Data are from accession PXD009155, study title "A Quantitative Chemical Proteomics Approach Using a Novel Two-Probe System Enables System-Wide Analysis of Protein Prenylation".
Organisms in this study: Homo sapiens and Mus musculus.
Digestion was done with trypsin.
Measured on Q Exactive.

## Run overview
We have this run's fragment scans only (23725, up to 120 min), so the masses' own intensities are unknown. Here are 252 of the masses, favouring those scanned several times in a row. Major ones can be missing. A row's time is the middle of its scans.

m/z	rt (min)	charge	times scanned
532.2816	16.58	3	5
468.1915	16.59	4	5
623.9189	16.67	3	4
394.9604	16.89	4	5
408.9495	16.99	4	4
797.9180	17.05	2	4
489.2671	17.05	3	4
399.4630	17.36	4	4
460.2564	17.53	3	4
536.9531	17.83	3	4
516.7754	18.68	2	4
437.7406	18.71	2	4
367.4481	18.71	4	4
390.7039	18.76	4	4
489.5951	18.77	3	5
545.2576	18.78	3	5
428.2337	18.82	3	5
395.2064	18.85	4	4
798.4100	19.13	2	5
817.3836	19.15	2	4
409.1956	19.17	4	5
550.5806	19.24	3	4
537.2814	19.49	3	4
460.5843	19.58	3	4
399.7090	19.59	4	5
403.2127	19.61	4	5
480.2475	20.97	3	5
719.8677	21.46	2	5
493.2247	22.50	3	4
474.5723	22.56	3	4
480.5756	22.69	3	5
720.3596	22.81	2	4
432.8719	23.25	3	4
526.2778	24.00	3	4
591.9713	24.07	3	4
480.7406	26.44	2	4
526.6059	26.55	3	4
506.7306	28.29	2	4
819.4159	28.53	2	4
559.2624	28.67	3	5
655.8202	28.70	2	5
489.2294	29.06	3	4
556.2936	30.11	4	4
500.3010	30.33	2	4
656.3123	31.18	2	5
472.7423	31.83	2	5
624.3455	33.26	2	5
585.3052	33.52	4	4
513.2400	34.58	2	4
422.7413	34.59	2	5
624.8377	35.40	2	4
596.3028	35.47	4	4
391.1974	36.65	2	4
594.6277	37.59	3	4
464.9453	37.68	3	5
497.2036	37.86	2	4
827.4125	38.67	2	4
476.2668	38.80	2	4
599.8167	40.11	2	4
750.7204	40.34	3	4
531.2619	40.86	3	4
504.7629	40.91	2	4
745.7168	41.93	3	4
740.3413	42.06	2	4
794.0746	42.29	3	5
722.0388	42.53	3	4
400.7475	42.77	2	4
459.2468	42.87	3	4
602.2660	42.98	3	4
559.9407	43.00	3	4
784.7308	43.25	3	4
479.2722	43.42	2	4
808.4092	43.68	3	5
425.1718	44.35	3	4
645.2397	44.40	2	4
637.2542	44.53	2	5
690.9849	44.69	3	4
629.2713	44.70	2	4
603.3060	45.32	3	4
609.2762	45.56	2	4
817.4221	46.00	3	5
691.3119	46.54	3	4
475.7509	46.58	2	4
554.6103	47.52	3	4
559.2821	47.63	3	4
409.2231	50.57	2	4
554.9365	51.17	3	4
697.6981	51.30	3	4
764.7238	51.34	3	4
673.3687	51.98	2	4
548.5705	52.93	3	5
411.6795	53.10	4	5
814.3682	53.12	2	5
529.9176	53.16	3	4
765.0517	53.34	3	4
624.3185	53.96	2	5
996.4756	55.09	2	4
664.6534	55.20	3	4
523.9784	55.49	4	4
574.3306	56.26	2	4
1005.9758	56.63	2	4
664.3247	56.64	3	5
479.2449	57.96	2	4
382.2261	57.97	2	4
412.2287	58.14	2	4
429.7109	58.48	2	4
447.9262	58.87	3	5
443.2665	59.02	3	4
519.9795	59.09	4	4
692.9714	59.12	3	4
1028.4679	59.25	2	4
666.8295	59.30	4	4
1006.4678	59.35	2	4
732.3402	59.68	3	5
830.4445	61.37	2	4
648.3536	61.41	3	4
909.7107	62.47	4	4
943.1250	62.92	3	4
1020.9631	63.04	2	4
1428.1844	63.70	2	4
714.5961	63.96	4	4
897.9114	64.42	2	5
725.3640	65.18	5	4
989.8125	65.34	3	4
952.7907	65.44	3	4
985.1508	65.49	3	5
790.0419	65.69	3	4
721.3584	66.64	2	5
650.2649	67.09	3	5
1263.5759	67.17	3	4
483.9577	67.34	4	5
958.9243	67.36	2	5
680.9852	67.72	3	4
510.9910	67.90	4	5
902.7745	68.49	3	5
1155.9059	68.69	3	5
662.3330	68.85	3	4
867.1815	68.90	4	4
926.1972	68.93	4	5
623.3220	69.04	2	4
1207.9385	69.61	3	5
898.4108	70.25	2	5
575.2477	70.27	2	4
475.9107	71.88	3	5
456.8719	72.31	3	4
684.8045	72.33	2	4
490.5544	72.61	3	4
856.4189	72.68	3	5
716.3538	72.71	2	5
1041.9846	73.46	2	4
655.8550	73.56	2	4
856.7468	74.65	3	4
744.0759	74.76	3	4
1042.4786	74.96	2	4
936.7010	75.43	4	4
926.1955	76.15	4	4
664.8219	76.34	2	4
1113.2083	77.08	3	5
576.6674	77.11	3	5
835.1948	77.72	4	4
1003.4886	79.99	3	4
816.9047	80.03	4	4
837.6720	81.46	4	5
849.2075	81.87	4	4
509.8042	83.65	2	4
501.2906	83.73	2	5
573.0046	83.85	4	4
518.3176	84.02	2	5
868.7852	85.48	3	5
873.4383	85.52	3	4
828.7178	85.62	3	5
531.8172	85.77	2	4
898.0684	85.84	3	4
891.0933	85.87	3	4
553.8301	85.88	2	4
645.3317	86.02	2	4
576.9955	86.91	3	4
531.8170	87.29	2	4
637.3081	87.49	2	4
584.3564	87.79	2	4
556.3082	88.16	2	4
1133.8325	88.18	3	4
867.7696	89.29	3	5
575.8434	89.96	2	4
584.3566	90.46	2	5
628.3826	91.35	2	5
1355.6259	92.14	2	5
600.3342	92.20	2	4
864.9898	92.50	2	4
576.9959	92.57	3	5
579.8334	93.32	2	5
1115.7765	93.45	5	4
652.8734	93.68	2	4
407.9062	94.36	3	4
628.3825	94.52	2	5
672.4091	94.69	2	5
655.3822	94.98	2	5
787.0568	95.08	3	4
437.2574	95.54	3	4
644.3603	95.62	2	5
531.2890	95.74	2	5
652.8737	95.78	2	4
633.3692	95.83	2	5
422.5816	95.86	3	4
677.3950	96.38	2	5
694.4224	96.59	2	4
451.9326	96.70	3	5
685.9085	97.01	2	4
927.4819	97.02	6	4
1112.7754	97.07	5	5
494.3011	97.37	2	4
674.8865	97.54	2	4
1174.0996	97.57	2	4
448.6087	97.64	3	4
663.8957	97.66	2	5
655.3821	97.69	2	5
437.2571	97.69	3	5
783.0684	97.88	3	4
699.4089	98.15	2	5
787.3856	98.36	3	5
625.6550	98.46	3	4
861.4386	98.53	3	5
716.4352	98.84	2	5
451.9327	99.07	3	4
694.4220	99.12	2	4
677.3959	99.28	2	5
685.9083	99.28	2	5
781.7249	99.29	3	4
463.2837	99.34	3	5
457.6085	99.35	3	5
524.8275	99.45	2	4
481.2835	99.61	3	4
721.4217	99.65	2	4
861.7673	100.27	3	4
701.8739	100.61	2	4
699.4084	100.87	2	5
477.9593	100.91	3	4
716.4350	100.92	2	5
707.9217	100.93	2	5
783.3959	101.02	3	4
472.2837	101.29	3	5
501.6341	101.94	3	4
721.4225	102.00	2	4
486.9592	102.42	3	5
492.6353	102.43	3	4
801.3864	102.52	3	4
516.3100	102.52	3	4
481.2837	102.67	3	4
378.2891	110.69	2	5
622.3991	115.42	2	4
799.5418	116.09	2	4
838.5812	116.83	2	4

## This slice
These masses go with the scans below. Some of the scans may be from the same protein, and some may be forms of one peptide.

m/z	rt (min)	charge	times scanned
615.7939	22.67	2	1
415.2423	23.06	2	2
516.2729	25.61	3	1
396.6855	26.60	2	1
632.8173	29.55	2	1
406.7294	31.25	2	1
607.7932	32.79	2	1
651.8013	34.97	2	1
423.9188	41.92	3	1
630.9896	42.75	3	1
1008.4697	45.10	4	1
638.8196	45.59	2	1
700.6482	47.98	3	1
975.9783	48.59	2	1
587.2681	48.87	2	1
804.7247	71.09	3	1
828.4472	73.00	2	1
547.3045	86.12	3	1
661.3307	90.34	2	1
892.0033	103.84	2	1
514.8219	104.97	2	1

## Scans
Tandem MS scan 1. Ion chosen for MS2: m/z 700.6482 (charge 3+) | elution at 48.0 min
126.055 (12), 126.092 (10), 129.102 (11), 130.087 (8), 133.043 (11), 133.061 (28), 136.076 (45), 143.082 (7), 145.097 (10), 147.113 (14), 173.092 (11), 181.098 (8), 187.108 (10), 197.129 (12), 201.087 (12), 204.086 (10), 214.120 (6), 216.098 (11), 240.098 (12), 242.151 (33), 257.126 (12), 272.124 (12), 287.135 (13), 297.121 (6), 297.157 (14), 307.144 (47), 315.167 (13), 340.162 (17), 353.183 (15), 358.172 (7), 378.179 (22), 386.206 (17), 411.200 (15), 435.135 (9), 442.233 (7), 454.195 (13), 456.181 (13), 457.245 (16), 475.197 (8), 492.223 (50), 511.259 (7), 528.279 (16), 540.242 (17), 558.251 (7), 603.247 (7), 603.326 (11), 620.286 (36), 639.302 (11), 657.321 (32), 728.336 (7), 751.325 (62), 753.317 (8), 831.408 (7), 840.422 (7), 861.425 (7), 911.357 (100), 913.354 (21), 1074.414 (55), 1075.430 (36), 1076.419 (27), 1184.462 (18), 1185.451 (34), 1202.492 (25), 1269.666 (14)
Suggested sequence: VSQAAAELQQYC[Carbamidomethyl]MQNAC[Carbamidomethyl]K
Certainty: confident, 99%
Protein: Guanine nucleotide-binding protein G(I)/G(S)/G(O) subunit gamma-10 (GNG10, P50151)
Annotated peaks: 129.102 is y1-H2O | 130.087 is y1-NH3 | 133.043 is immonium C(cam) | 136.076 is immonium Y | 143.082 is internal AA | 147.113 is y1 | 173.092 is internal AE-CO | 187.108 is b2 | 201.087 is internal AE | 214.120 is internal AAA | 216.098 is internal SQ | 242.151 is internal LQ | 257.126 is internal QQ | 272.124 is internal AAE | 287.135 is internal SQA | 297.157 is b3-H2O | 307.144 is y2 | 315.167 is b3 | 358.172 is internal SQAA | 378.179 is y3 | 386.206 is b4 | 442.233 is internal AELQ | 456.181 is y7^2+ | 457.245 is b5 | 475.197 is y4-NH3 | 492.223 is y4 | 511.259 is b6-NH3 | 528.279 is b6 | 620.286 is y5 | 639.302 is b7-H2O | 657.321 is b7 | 751.325 is y6 | 911.357 is y7 | 1074.414 is y8 | 1185.451 is y9-NH3 | 1202.492 is y9

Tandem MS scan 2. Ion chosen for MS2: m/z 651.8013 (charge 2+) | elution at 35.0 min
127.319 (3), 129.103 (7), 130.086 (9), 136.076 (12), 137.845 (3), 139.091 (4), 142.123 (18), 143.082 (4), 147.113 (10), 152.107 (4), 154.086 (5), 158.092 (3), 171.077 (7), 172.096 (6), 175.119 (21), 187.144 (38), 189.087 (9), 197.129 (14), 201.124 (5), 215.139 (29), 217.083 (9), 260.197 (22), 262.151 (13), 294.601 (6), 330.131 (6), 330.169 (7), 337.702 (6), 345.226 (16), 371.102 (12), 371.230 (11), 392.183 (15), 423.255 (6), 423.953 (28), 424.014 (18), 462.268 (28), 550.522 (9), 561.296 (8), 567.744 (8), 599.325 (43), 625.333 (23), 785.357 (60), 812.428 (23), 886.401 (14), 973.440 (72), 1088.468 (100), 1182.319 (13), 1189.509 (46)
Suggested sequence: ITDSTC[Carbamidomethyl]YSLSR
Certainty: confident, 99%
Protein: F-box/LRR-repeat protein 2 (FBXL2, Q9UKC9)
Annotated peaks: 136.076 is immonium Y | 158.092 is y1-NH3 | 171.077 is internal ST-H2O | 175.119 is y1 | 187.144 is a2 | 189.087 is internal ST | 197.129 is b2-H2O | 201.124 is internal SL | 215.139 is b2 | 217.083 is internal TD | 262.151 is y2 | 330.169 is b3 | 462.268 is y4 | 625.333 is y5 | 785.357 is y6 | 886.401 is y7 | 973.440 is y8 | 1088.468 is y9 | 1189.509 is y10

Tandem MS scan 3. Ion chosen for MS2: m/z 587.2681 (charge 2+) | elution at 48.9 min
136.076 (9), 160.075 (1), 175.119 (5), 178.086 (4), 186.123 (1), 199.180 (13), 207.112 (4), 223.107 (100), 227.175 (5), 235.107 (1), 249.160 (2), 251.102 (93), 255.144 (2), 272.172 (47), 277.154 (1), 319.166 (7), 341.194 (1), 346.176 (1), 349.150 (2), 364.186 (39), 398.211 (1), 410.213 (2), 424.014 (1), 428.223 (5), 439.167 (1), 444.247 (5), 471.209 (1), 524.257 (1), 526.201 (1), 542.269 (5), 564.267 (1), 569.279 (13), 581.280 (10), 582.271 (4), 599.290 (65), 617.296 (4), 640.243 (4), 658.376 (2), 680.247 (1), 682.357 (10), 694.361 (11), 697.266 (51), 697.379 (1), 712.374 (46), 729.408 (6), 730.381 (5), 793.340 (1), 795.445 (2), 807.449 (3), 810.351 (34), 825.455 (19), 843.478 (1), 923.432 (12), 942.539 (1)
Suggested sequence: SYLLGNSS[Phospho]PR
Certainty: confident, 99%
Protein: Prelamin-A/C (LMNA, P02545)
Annotated peaks: 136.076 is immonium Y | 175.119 is y1 | 199.180 is internal LL-CO | 223.107 is a2 | 227.175 is internal LL | 249.160 is internal YL-CO | 251.102 is b2 | 255.144 is y2-NH3 | 272.172 is y2 | 277.154 is internal YL | 341.194 is y3-H3PO4 | 346.176 is b3-H2O | 364.186 is b3 | 428.223 is y4-H3PO4 | 439.167 is y3 | 526.201 is y4 | 542.269 is y5-H3PO4 | 599.290 is y6-H3PO4 | 640.243 is y5 | 697.266 is y6 | 712.374 is y7-H3PO4 | 810.351 is y7 | 825.455 is y8-H3PO4 | 923.432 is y8

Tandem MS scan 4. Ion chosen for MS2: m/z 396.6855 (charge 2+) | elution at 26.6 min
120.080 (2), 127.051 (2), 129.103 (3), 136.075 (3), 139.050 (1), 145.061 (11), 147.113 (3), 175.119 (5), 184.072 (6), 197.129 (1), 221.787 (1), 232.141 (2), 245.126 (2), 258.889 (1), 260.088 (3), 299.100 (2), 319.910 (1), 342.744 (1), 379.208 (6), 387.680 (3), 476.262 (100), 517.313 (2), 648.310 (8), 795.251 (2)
Suggested sequence: GSGDPFGR
Certainty: confident, 99%
Protein: EH domain-binding protein 1-like protein 1 (EHBP1L1, Q8N3D4)
Annotated peaks: 120.080 is immonium F | 127.051 is b2-H2O | 145.061 is b2 | 175.119 is y1 | 184.072 is b3-H2O | 232.141 is y2 | 245.126 is internal PF | 260.088 is internal SGD | 299.100 is b4-H2O | 379.208 is y3 | 387.680 is p-H2O^2+ | 476.262 is y4 | 648.310 is y6

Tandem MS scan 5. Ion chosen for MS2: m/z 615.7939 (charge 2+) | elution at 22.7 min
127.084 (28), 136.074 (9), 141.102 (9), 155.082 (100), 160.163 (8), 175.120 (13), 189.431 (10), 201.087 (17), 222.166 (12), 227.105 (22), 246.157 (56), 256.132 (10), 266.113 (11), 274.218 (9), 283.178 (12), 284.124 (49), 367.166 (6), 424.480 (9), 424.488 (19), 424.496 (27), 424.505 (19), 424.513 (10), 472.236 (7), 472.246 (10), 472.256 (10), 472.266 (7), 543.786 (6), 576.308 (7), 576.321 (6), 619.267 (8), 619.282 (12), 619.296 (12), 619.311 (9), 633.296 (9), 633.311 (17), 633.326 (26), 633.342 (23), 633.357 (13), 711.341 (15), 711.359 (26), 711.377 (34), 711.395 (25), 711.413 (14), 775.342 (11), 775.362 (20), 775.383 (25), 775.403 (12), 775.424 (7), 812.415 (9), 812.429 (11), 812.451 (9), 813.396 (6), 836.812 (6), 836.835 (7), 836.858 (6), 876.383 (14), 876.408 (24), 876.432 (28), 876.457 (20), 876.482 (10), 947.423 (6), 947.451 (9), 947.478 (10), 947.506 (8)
Suggested sequence: GPEATGVM[Oxidation]PEAR
Certainty: confident, 99%
Protein: EH domain-binding protein 1-like protein 1 (EHBP1L1, Q8N3D4)
Annotated peaks: 127.084 is a2 | 155.082 is b2 | 175.120 is y1 | 246.157 is y2 | 256.132 is a3 | 266.113 is b3-H2O | 284.124 is b3 | 472.256 is y4 | 619.282 is y5 | 711.377 is y7-CH4SO | 775.383 is y7 | 812.429 is y8-CH4SO | 876.432 is y8 | 947.451 is y9

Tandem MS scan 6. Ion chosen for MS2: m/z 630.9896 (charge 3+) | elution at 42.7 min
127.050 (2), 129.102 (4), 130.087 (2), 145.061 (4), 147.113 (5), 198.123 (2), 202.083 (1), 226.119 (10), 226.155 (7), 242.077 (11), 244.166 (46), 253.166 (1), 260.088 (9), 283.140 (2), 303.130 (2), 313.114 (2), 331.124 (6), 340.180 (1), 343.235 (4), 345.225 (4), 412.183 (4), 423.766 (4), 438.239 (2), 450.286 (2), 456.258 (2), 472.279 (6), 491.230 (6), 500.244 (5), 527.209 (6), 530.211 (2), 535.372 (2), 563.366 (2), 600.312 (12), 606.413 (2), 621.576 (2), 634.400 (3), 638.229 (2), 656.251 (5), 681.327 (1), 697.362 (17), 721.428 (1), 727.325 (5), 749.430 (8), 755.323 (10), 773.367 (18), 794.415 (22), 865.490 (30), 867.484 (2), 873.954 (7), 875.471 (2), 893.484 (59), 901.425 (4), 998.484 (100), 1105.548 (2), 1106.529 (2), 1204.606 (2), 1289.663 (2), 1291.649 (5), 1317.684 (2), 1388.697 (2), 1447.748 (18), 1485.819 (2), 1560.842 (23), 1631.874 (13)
Suggested sequence: GSDALRPPVPQGEDEVPK
Certainty: confident, 99%
Protein: EH domain-binding protein 1-like protein 1 (EHBP1L1, Q8N3D4)
Annotated peaks: 127.050 is b2-H2O | 129.102 is y1-H2O | 130.087 is y1-NH3 | 145.061 is b2 | 147.113 is y1 | 198.123 is internal PQ-CO | 226.119 is internal PQ | 226.155 is y2-H2O | 242.077 is b3-H2O | 244.166 is y2 | 260.088 is b3 | 283.140 is internal PQG | 303.130 is a4 | 313.114 is b4-H2O | 331.124 is b4 | 340.180 is b7-H2O^2+ | 343.235 is y3 | 412.183 is internal PQGE | 438.239 is b9-H2O^2+ | 456.258 is internal DALR | 472.279 is y4 | 491.230 is y9-NH3^2+ | 527.209 is internal PQGED | 600.312 is b6 | 656.251 is internal PQGEDE | 697.362 is b7 | 773.367 is y7 | 794.415 is b8 | 865.490 is a9 | 873.954 is y16^2+ | 875.471 is b9-H2O | 893.484 is b9 | 901.425 is y8 | 998.484 is y9 | 1291.649 is y12 | 1447.748 is y13 | 1560.842 is y14 | 1631.874 is y15

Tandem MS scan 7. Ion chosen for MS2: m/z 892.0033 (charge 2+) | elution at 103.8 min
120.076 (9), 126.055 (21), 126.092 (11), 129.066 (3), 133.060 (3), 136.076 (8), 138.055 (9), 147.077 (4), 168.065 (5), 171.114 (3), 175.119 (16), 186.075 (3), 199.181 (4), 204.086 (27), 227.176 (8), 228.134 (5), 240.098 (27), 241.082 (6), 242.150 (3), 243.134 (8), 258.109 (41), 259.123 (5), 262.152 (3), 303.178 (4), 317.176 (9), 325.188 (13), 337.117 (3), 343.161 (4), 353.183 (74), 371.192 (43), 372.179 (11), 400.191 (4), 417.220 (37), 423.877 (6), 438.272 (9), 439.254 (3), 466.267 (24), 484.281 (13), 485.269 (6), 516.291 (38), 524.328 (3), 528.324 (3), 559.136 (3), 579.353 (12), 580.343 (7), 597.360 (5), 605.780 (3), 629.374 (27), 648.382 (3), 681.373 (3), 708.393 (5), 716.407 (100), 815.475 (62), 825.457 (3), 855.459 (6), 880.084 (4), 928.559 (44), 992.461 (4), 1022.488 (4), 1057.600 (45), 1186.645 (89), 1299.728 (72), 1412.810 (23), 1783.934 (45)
Suggested sequence: EQLLLEELVSLVNQR
Certainty: confident, 99%
Protein: EH domain-binding protein 1-like protein 1 (EHBP1L1, Q8N3D4)
Annotated peaks: 175.119 is y1 | 199.181 is internal LL-CO | 227.176 is internal LL | 240.098 is b2-H2O | 241.082 is b2-NH3 | 242.150 is internal QL | 243.134 is internal LE | 258.109 is b2 | 303.178 is y2 | 353.183 is b3-H2O | 371.192 is b3 | 372.179 is internal LEE | 400.191 is y3-NH3 | 417.220 is y3 | 466.267 is b4-H2O | 484.281 is b4 | 516.291 is y4 | 579.353 is b5-H2O | 597.360 is b5 | 629.374 is y5 | 708.393 is b6-H2O | 716.407 is y6 | 815.475 is y7 | 928.559 is y8 | 1057.600 is y9 | 1186.645 is y10 | 1299.728 is y11 | 1412.810 is y12

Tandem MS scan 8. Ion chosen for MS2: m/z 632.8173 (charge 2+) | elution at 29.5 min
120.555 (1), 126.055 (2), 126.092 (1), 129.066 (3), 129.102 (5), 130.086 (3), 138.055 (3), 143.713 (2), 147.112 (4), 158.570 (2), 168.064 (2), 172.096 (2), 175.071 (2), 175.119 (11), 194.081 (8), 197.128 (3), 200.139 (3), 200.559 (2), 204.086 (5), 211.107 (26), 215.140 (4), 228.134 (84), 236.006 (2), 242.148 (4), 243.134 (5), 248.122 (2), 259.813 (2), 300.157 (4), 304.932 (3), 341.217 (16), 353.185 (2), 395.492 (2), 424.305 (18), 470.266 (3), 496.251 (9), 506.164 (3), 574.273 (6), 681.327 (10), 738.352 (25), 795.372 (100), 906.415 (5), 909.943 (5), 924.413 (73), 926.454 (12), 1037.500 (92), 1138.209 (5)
Suggested sequence: VQLEGGGGAGTYR
Certainty: confident, 99%
Protein: EH domain-binding protein 1-like protein 1 (EHBP1L1, Q8N3D4)
Annotated peaks: 129.066 is internal GA | 175.119 is y1 | 200.139 is a2 | 211.107 is b2-NH3 | 215.140 is internal LE-CO | 228.134 is b2 | 242.148 is internal QL | 243.134 is internal LE | 300.157 is internal LEG | 341.217 is b3 | 496.251 is y4 | 574.273 is y12-H2O^2+ | 681.327 is y7 | 738.352 is y8 | 795.372 is y9 | 924.413 is y10 | 1037.500 is y11

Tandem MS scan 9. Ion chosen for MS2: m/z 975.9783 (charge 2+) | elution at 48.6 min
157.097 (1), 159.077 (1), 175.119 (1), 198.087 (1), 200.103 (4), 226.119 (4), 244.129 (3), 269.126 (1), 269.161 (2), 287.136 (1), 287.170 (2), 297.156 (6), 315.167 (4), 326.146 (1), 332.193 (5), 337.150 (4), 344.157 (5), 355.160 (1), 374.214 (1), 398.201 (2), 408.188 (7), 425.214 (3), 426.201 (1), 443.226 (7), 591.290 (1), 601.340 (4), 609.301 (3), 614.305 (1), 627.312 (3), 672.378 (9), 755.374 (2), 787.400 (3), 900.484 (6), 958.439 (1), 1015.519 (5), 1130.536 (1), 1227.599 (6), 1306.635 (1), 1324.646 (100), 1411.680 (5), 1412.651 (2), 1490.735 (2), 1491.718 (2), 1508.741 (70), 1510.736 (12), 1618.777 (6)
Suggested sequence: VGSAQPSPPDDLDAGGLAQR
Certainty: confident, 99%
Protein: EH domain-binding protein 1-like protein 1 (EHBP1L1, Q8N3D4)
Annotated peaks: 157.097 is b2 | 159.077 is internal SA | 175.119 is y1 | 200.103 is internal AQ | 226.119 is b3-H2O | 244.129 is b3 | 269.126 is internal SAQ-H2O | 287.136 is internal SAQ | 287.170 is a4 | 297.156 is b4-H2O | 315.167 is b4 | 344.157 is internal GSAQ | 374.214 is y3 | 425.214 is b5-H2O | 426.201 is b5-NH3 | 443.226 is b5 | 601.340 is y6 | 609.301 is b7-H2O | 614.305 is y12^2+ | 627.312 is b7 | 672.378 is y7 | 787.400 is y8 | 900.484 is y9 | 1015.519 is y10 | 1130.536 is y11 | 1227.599 is y12 | 1306.635 is y13-H2O | 1324.646 is y13 | 1411.680 is y14 | 1490.735 is y15-H2O | 1491.718 is y15-NH3 | 1508.741 is y15 | 1618.777 is y16-H2O

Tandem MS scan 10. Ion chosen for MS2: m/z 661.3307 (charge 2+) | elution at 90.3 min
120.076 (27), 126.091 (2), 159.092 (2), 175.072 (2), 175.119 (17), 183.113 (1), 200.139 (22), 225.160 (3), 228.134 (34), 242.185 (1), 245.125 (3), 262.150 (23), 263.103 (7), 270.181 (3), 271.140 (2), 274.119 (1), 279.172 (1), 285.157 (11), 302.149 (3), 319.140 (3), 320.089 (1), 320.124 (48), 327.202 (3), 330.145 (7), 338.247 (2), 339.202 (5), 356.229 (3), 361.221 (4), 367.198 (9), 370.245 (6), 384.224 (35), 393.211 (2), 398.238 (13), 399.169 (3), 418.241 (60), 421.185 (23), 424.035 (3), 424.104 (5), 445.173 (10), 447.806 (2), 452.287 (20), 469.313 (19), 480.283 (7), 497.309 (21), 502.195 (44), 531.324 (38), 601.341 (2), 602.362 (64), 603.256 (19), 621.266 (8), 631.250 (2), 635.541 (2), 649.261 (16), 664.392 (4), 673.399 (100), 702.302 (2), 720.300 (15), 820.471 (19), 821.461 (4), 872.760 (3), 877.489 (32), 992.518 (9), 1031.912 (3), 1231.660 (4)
Suggested sequence: [Gln->pyro-Glu]-QAFDGFAALGVSR
Certainty: confident, 99%
Protein: EH domain-binding protein 1-like protein 1 (EHBP1L1, Q8N3D4)
Annotated peaks: 175.119 is y1 | 245.125 is y2-NH3 | 262.150 is y2 | 263.103 is internal FD | 270.181 is internal LGV | 302.149 is a3 | 320.124 is internal FDG | 330.145 is b3 | 361.221 is y3 | 418.241 is y4 | 445.173 is b4 | 502.195 is b5 | 531.324 is y5 | 602.362 is y6 | 621.266 is a6 | 631.250 is b6-H2O | 649.261 is b6 | 673.399 is y7 | 720.300 is b7 | 820.471 is y8 | 877.489 is y9 | 992.518 is y10

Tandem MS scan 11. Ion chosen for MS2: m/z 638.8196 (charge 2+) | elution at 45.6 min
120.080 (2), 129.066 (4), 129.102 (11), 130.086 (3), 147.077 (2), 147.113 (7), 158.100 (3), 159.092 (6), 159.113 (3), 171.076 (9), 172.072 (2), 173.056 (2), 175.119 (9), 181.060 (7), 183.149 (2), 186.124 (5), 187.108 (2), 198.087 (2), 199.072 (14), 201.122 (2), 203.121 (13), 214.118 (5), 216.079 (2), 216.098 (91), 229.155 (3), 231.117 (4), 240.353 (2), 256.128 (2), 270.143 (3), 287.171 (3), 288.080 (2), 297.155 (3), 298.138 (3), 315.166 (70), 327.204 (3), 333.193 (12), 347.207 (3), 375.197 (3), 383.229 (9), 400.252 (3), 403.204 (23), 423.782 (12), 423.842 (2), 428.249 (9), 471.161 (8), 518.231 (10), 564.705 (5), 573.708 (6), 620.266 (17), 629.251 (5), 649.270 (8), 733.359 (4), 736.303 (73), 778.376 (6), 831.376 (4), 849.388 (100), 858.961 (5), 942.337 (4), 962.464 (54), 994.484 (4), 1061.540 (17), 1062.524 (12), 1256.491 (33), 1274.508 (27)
Suggested sequence: QSVLMVEEWR
Certainty: fairly confident, 90%
Protein: Calcium homeostasis modulator protein 3 (Calhm3, J3QMI4, Mus musculus)
Annotated peaks: 159.092 is immonium W | 159.113 is internal SV-CO | 175.119 is y1 | 187.108 is internal SV | 198.087 is b2-H2O | 199.072 is b2-NH3 | 203.121 is internal MV-CO | 216.098 is b2 | 231.117 is internal MV | 287.171 is a3 | 297.155 is b3-H2O | 298.138 is b3-NH3 | 315.166 is b3 | 400.252 is a4 | 428.249 is b4 | 831.376 is y6-H2O | 849.388 is y6 | 962.464 is y7 | 1061.540 is y8

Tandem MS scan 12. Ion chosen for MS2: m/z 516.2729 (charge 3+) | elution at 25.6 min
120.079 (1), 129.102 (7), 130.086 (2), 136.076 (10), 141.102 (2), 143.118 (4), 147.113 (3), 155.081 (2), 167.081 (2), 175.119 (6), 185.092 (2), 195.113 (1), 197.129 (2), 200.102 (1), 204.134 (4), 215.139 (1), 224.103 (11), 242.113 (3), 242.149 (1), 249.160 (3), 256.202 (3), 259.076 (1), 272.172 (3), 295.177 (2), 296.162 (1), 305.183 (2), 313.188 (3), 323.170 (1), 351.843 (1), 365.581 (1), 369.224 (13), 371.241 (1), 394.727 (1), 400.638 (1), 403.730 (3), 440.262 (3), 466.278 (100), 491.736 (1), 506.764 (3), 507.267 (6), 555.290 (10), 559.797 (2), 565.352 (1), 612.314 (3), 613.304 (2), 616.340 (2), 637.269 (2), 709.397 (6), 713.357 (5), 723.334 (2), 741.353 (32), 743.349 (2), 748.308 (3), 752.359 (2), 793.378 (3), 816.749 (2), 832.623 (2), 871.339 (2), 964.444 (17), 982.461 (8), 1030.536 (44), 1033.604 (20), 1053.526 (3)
Suggested sequence: RPSVN[Deamidated]GEPGSVPPPR
Certainty: confident, 99%
Protein: EH domain-binding protein 1-like protein 1 (EHBP1L1, Q8N3D4)
Annotated peaks: 155.081 is internal PG | 167.081 is internal PS-H2O | 175.119 is y1 | 185.092 is internal PS | 195.113 is internal PP | 197.129 is internal VP | 224.103 is internal PGS-H2O | 242.113 is internal PGS | 272.172 is y2 | 369.224 is y3 | 394.727 is y8-H2O^2+ | 403.730 is y8^2+ | 440.262 is b4 | 466.278 is y4 | 491.736 is b10^2+ | 555.290 is b5 | 565.352 is y5 | 612.314 is b6 | 709.397 is y7 | 713.357 is a7 | 741.353 is b7 | 964.444 is b10-H2O | 982.461 is b10

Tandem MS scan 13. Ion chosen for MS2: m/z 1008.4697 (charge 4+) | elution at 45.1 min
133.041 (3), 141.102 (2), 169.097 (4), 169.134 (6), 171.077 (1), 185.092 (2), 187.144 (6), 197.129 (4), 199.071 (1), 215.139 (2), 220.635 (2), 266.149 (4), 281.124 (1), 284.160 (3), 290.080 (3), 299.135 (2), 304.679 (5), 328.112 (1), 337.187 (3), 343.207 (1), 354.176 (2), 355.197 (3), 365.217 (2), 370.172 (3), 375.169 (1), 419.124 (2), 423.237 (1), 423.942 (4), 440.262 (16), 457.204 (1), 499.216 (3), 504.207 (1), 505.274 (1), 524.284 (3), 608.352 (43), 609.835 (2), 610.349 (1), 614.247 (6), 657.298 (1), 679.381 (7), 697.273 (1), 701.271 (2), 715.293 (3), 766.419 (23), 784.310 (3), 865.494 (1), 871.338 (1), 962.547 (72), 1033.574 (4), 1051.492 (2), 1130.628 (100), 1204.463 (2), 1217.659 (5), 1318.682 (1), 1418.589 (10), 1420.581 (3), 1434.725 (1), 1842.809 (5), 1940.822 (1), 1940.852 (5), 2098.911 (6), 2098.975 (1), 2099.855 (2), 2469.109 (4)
Suggested sequence: TLC[Carbamidomethyl]EEEEEGQGRPQQAVASPSNAEDTSPAPVSAPAPPAR
Certainty: fairly confident, 90%
Protein: EH domain-binding protein 1-like protein 1 (EHBP1L1, Q8N3D4)
Annotated peaks: 133.041 is immonium C(cam) | 141.102 is internal PA-CO | 169.097 is internal PA | 185.092 is internal SP | 187.144 is a2 | 197.129 is b2-H2O | 215.139 is b2 | 220.635 is y4^2+ | 266.149 is internal PAP | 281.124 is internal PSN-H2O | 284.160 is internal PVS | 290.080 is internal C[Carbamidomethyl]E | 299.135 is internal PSN | 304.679 is y6^2+ | 337.187 is internal APAP | 343.207 is y3 | 354.176 is internal PQQ | 355.197 is internal VASP | 365.217 is internal PAPV | 370.172 is internal PSNA | 375.169 is b3 | 419.124 is internal C[Carbamidomethyl]EE | 423.237 is y4-NH3 | 440.262 is y4 | 499.216 is internal PSNAE | 504.207 is b4 | 524.284 is internal PQQAV | 608.352 is y6 | 679.381 is y7 | 701.271 is b12-NH3^2+ | 766.419 is y8 | 865.494 is y9 | 962.547 is y10 | 1033.574 is y11 | 1130.628 is y12 | 1217.659 is y13 | 1418.589 is b12 | 1842.809 is b16 | 2469.109 is b23

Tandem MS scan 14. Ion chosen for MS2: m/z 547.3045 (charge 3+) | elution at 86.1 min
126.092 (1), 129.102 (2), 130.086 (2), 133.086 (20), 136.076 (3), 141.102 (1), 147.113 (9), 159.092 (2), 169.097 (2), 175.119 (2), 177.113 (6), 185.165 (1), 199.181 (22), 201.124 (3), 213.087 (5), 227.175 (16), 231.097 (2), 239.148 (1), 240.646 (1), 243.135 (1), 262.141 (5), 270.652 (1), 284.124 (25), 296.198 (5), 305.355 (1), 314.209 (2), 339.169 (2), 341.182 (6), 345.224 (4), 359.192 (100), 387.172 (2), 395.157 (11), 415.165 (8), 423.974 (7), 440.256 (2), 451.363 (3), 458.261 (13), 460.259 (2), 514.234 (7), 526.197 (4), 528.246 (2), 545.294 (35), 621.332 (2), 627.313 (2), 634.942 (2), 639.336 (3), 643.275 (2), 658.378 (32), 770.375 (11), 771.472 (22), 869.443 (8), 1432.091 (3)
Suggested sequence: LLEPADMVLLSVPDK
Certainty: confident, 99%
Protein: EH domain-binding protein 1-like protein 1 (EHBP1L1, Q8N3D4)
Annotated peaks: 129.102 is y1-H2O | 130.086 is y1-NH3 | 141.102 is internal PA-CO | 147.113 is y1 | 169.097 is internal PA | 199.181 is a2 | 201.124 is internal LS | 213.087 is internal PD | 227.175 is b2 | 243.135 is internal LE | 262.141 is y2 | 284.124 is internal PAD | 296.198 is internal LLS-H2O | 314.209 is internal LLS | 341.182 is y3-H2O | 359.192 is y3 | 415.165 is internal PADM | 440.256 is y4-H2O | 458.261 is y4 | 514.234 is internal PADMV | 545.294 is y5 | 621.332 is b6-H2O | 627.313 is internal PADMVL | 639.336 is b6 | 658.378 is y6 | 770.375 is b7 | 869.443 is b8

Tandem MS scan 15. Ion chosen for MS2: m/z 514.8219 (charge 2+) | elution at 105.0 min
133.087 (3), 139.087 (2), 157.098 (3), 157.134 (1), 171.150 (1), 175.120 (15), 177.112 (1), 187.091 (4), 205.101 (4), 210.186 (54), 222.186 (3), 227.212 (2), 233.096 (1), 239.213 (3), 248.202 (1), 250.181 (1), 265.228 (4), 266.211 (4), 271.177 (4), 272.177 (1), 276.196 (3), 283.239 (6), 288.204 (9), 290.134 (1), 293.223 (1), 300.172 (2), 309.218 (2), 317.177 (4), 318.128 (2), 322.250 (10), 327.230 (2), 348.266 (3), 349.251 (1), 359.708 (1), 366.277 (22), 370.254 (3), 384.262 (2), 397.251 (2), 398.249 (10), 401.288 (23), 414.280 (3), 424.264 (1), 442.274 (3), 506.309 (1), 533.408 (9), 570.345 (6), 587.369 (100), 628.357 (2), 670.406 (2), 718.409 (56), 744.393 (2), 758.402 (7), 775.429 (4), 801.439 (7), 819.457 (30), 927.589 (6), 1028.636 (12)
Suggested sequence: TIR[Methyl]GWLLR
Certainty: fairly confident, 85%
Protein: Unconventional myosin-Va (MYO5A, Q9Y4I1)
Annotated peaks: 175.120 is y1 | 271.177 is y2-NH3 | 288.204 is y2 | 384.262 is y3-NH3 | 401.288 is y3 | 414.280 is a4 | 424.264 is b4-H2O | 442.274 is b4 | 506.309 is p-NH3^2+ | 570.345 is y4-NH3 | 587.369 is y4 | 628.357 is b5 | 927.589 is y7 | 1028.636 is p

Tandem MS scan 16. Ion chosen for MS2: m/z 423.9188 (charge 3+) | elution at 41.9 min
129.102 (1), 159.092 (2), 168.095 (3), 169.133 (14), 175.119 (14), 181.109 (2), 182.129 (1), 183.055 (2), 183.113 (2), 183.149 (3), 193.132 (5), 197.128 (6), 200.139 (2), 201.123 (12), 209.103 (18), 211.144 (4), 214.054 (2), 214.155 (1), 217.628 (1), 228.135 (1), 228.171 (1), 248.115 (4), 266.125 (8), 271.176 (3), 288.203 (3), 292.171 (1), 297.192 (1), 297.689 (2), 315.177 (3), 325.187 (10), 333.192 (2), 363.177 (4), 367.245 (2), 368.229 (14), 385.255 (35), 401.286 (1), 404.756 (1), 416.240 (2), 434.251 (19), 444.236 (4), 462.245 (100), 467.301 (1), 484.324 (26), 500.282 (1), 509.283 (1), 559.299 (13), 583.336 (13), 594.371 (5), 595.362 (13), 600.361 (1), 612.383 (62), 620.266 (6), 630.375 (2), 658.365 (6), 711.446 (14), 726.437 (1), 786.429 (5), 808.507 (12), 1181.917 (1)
Suggested sequence: HAGPVPVQVPVR[Methyl]
Certainty: leaning, 70%
Protein: EH domain-binding protein 1-like protein 1 (EHBP1L1, Q8N3D4), if the peptide is right
Annotated peaks: 169.133 is internal PV-CO | 181.109 is a2 | 193.132 is y3^2+ | 197.128 is internal PV | 200.139 is internal VQ-CO | 209.103 is b2 | 228.135 is internal VQ | 248.115 is b3-H2O | 266.125 is b3 | 271.176 is y2-NH3 | 288.203 is y2 | 325.187 is internal PVQ | 363.177 is b4 | 367.245 is y3-H2O | 368.229 is y3-NH3 | 385.255 is y3 | 404.756 is y7^2+ | 434.251 is a5 | 444.236 is b5-H2O | 462.245 is b5 | 467.301 is y4-NH3 | 484.324 is y4 | 559.299 is b6 | 595.362 is y5-NH3 | 612.383 is y5 | 630.375 is a7 | 658.365 is b7 | 711.446 is y6 | 786.429 is b8 | 808.507 is y7

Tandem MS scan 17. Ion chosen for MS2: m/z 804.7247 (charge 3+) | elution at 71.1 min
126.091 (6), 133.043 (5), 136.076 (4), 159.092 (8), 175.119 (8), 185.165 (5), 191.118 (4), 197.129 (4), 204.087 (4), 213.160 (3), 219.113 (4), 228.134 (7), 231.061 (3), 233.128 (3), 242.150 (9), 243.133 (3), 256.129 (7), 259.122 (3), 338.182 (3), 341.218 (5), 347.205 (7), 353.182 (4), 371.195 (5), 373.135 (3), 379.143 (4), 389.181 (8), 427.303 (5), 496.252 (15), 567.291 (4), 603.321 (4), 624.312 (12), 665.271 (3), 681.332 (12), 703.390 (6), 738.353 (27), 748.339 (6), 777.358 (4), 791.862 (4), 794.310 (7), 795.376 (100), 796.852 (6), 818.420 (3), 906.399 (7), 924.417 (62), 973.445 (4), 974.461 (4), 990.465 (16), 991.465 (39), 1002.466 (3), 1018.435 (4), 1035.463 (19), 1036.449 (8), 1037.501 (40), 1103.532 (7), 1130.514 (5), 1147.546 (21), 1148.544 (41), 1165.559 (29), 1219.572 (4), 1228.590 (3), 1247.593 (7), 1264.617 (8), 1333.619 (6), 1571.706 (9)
Relative to scan 8, this peptide measures about 1147.53 Da heavier. The peaks in common include scan 8's y1, y4, y7, y8, y9, y10 and y11.
Suggested sequence: AFC[Carbamidomethyl]TGQELQLVQLEGGGGAGTYR
Certainty: confident, 99%
Protein: EH domain-binding protein 1-like protein 1 (EHBP1L1, Q8N3D4)
Annotated peaks: 133.043 is immonium C(cam) | 136.076 is immonium Y | 175.119 is y1 | 185.165 is internal LV-CO | 191.118 is a2 | 213.160 is internal LV | 219.113 is b2 | 228.134 is internal VQ | 242.150 is internal LQ | 243.133 is internal EL | 338.182 is y2 | 341.218 is internal QLV | 353.182 is internal QEL-H2O | 371.195 is internal QEL | 379.143 is b3 | 389.181 is y9-H2O^2+ | 496.252 is y4 | 567.291 is y5 | 624.312 is y6 | 665.271 is b6 | 681.332 is y7 | 738.353 is y8 | 777.358 is y9-H2O | 794.310 is b7 | 795.376 is y9 | 906.399 is y10-H2O | 924.417 is y10 | 1018.435 is b9-NH3 | 1035.463 is b9 | 1037.501 is y11 | 1147.546 is y12-H2O | 1148.544 is b10 | 1165.559 is y12 | 1264.617 is y13

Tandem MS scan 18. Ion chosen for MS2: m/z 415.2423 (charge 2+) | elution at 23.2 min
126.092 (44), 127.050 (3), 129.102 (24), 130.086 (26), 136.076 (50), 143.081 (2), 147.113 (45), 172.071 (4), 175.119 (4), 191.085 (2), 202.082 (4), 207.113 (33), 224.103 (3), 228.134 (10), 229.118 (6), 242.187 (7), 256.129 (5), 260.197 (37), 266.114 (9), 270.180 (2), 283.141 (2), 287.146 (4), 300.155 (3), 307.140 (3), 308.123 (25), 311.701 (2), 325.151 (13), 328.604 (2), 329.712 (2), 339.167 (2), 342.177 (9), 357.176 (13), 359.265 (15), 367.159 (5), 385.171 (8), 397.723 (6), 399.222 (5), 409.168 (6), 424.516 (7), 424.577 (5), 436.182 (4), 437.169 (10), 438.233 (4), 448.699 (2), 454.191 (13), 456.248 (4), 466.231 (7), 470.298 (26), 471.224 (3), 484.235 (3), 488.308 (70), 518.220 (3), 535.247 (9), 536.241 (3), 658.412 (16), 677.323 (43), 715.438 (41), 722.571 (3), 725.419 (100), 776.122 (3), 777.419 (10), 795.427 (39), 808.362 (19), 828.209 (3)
Suggested sequence: QVNEVLK
Certainty: fairly confident, 95%
Protein: Hemicentin-1 (HMCN1, Q96RW7)
Annotated peaks: 129.102 is y1-H2O | 130.086 is y1-NH3 | 147.113 is y1 | 228.134 is b2 | 242.187 is y2-H2O | 260.197 is y2 | 325.151 is b3-NH3 | 342.177 is b3 | 359.265 is y3 | 454.191 is b4-NH3 | 456.248 is internal NEVL | 470.298 is y4-H2O | 471.224 is b4 | 488.308 is y4

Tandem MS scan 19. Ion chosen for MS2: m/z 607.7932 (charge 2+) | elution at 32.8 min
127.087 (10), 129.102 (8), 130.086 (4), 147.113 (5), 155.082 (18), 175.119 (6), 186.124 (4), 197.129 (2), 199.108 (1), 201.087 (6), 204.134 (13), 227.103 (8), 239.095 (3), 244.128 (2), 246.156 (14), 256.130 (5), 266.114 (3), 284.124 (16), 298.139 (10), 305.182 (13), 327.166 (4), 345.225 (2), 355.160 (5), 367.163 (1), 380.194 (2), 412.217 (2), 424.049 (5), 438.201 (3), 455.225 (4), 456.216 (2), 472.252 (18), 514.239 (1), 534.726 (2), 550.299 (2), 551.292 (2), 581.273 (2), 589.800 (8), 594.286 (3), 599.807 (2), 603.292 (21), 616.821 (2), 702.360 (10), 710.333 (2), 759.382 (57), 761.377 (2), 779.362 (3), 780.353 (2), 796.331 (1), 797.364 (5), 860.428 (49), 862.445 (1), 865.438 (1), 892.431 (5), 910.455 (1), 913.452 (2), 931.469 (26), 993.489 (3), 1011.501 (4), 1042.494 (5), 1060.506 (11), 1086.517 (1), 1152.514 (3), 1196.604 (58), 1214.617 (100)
Relative to scan 5, this peptide measures about 16.00 Da lighter. Shared peaks include that scan's b2, b3, y1, y2 and y4. Moved by the same mass: scan 5's y5 to 603.292, y7 to 759.382, y8 to 860.428, y9 to 931.469.
Suggested sequence: GPEATGVMPEAR
Certainty: confident, 99%
Protein: EH domain-binding protein 1-like protein 1 (EHBP1L1, Q8N3D4)
Annotated peaks: 127.087 is a2 | 155.082 is b2 | 175.119 is y1 | 199.108 is internal PE-CO | 201.087 is internal EA | 227.103 is internal PE | 246.156 is y2 | 256.130 is a3 | 266.114 is b3-H2O | 284.124 is b3 | 298.139 is internal PEA | 327.166 is a4 | 355.160 is b4 | 380.194 is y7^2+ | 438.201 is b5-H2O | 455.225 is y4-NH3 | 472.252 is y4 | 594.286 is b7-H2O | 603.292 is y5 | 702.360 is y6 | 759.382 is y7 | 860.428 is y8 | 913.452 is y9-H2O | 931.469 is y9 | 1042.494 is y10-H2O | 1060.506 is y10

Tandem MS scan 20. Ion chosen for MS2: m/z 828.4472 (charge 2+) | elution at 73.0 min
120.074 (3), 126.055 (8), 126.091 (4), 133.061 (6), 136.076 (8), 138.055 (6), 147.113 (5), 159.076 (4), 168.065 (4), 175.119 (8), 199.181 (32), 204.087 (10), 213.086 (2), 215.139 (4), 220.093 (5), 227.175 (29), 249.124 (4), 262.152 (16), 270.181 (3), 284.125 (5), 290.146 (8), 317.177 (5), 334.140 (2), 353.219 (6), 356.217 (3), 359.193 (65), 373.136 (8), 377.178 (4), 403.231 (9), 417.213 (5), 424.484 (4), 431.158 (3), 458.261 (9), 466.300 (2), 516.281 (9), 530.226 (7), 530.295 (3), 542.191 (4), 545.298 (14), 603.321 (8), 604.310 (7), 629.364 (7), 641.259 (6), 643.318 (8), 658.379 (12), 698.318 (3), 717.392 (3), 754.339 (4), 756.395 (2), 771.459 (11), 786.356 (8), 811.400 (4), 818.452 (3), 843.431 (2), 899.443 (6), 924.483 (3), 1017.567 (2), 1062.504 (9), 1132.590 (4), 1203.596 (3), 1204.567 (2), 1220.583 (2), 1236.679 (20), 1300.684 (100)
Against scan 14, this peptide measures about 15.99 Da heavier. Recurring here: that scan's b2, y1, y3, y4, y5 and y6. Shifted by that mass: that scan's b7 to 786.356.
Suggested sequence: LLEPADM[Oxidation]VLLSVPDK
Certainty: confident, 99%
Protein: EH domain-binding protein 1-like protein 1 (EHBP1L1, Q8N3D4)
Annotated peaks: 147.113 is y1 | 199.181 is a2 | 213.086 is internal PD | 227.175 is b2 | 284.125 is internal PAD | 356.217 is b3 | 359.193 is y3 | 431.158 is internal PADM[Oxidation] | 458.261 is y4 | 530.226 is internal PADM[Oxidation]V | 545.298 is y5 | 658.379 is y6 | 771.459 is y7 | 786.356 is b7 | 1017.567 is y9 | 1132.590 is y10 | 1236.679 is y12-CH4SO | 1300.684 is y12

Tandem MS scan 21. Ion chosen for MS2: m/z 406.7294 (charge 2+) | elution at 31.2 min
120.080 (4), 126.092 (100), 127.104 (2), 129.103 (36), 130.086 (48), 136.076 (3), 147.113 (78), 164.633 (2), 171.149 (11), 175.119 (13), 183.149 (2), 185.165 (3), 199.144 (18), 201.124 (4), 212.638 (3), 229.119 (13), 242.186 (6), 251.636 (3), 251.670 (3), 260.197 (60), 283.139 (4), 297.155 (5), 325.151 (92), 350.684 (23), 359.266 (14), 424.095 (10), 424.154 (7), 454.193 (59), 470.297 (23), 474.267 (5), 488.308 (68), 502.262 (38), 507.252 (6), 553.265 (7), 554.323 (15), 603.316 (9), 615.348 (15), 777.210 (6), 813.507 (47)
Against scan 18, the neutral mass is about 17.03 Da lighter. Shared peaks include that scan's y1, y2, y3 and y4. Shifted by that mass: that scan's b3 to 325.151, b4 to 454.193.
Suggested sequence: [Gln->pyro-Glu]-QVNEVLK
Certainty: confident, 98%
Protein: Hemicentin-1 (HMCN1, Q96RW7)
Annotated peaks: 129.103 is y1-H2O | 130.086 is y1-NH3 | 147.113 is y1 | 201.124 is internal EV-CO | 229.119 is internal EV | 242.186 is y2-H2O | 260.197 is y2 | 297.155 is a3 | 325.151 is b3 | 359.266 is y3 | 454.193 is b4 | 470.297 is y4-H2O | 488.308 is y4 | 553.265 is b5

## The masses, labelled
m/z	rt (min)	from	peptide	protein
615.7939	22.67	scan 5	GPEATGVM[Oxidation]PEAR	EHBP1L1
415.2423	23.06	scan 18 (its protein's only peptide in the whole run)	QVNEVLK	HMCN1 (rests on one peptide)
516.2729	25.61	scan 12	RPSVN[Deamidated]GEPGSVPPPR	EHBP1L1
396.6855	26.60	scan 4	GSGDPFGR	EHBP1L1
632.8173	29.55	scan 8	VQLEGGGGAGTYR	EHBP1L1
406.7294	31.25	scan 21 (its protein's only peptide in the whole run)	[Gln->pyro-Glu]-QVNEVLK	HMCN1 (rests on one peptide)
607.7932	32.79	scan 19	GPEATGVMPEAR	EHBP1L1
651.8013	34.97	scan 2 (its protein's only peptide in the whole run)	ITDSTC[Carbamidomethyl]YSLSR	FBXL2 (rests on one peptide)
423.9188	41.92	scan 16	HAGPVPVQVPVR[Methyl] (uncertain)	EHBP1L1, if the peptide is right
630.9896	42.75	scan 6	GSDALRPPVPQGEDEVPK	EHBP1L1
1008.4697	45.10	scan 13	TLC[Carbamidomethyl]EEEEEGQGRPQQAVASPSNAEDTSPAPVSAPAPPAR	EHBP1L1
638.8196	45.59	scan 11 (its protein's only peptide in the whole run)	QSVLMVEEWR	Calhm3 (rests on one peptide)
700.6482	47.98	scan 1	VSQAAAELQQYC[Carbamidomethyl]MQNAC[Carbamidomethyl]K	GNG10
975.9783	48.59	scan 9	VGSAQPSPPDDLDAGGLAQR	EHBP1L1
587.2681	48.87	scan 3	SYLLGNSS[Phospho]PR	LMNA
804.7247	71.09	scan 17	AFC[Carbamidomethyl]TGQELQLVQLEGGGGAGTYR	EHBP1L1
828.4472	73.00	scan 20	LLEPADM[Oxidation]VLLSVPDK	EHBP1L1
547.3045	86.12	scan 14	LLEPADMVLLSVPDK	EHBP1L1
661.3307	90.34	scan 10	[Gln->pyro-Glu]-QAFDGFAALGVSR	EHBP1L1
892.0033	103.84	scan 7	EQLLLEELVSLVNQR	EHBP1L1
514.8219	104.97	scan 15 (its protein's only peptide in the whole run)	TIR[Methyl]GWLLR	MYO5A (rests on one peptide)

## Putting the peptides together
- Scans 4, 5, 6, 7, 8, 9, 10, 12, 13, 14, 17, 19 and 20: 11 peptides of EH domain-binding protein 1-like protein 1 (EHBP1L1, Q8N3D4). These scans cover residues 219-257, 309-326, 366-373, 439-450, 1100-1127, 1139-1181, 1255-1269 and 1464-1478 of its 1523 residues. Scan 16 may belong here too.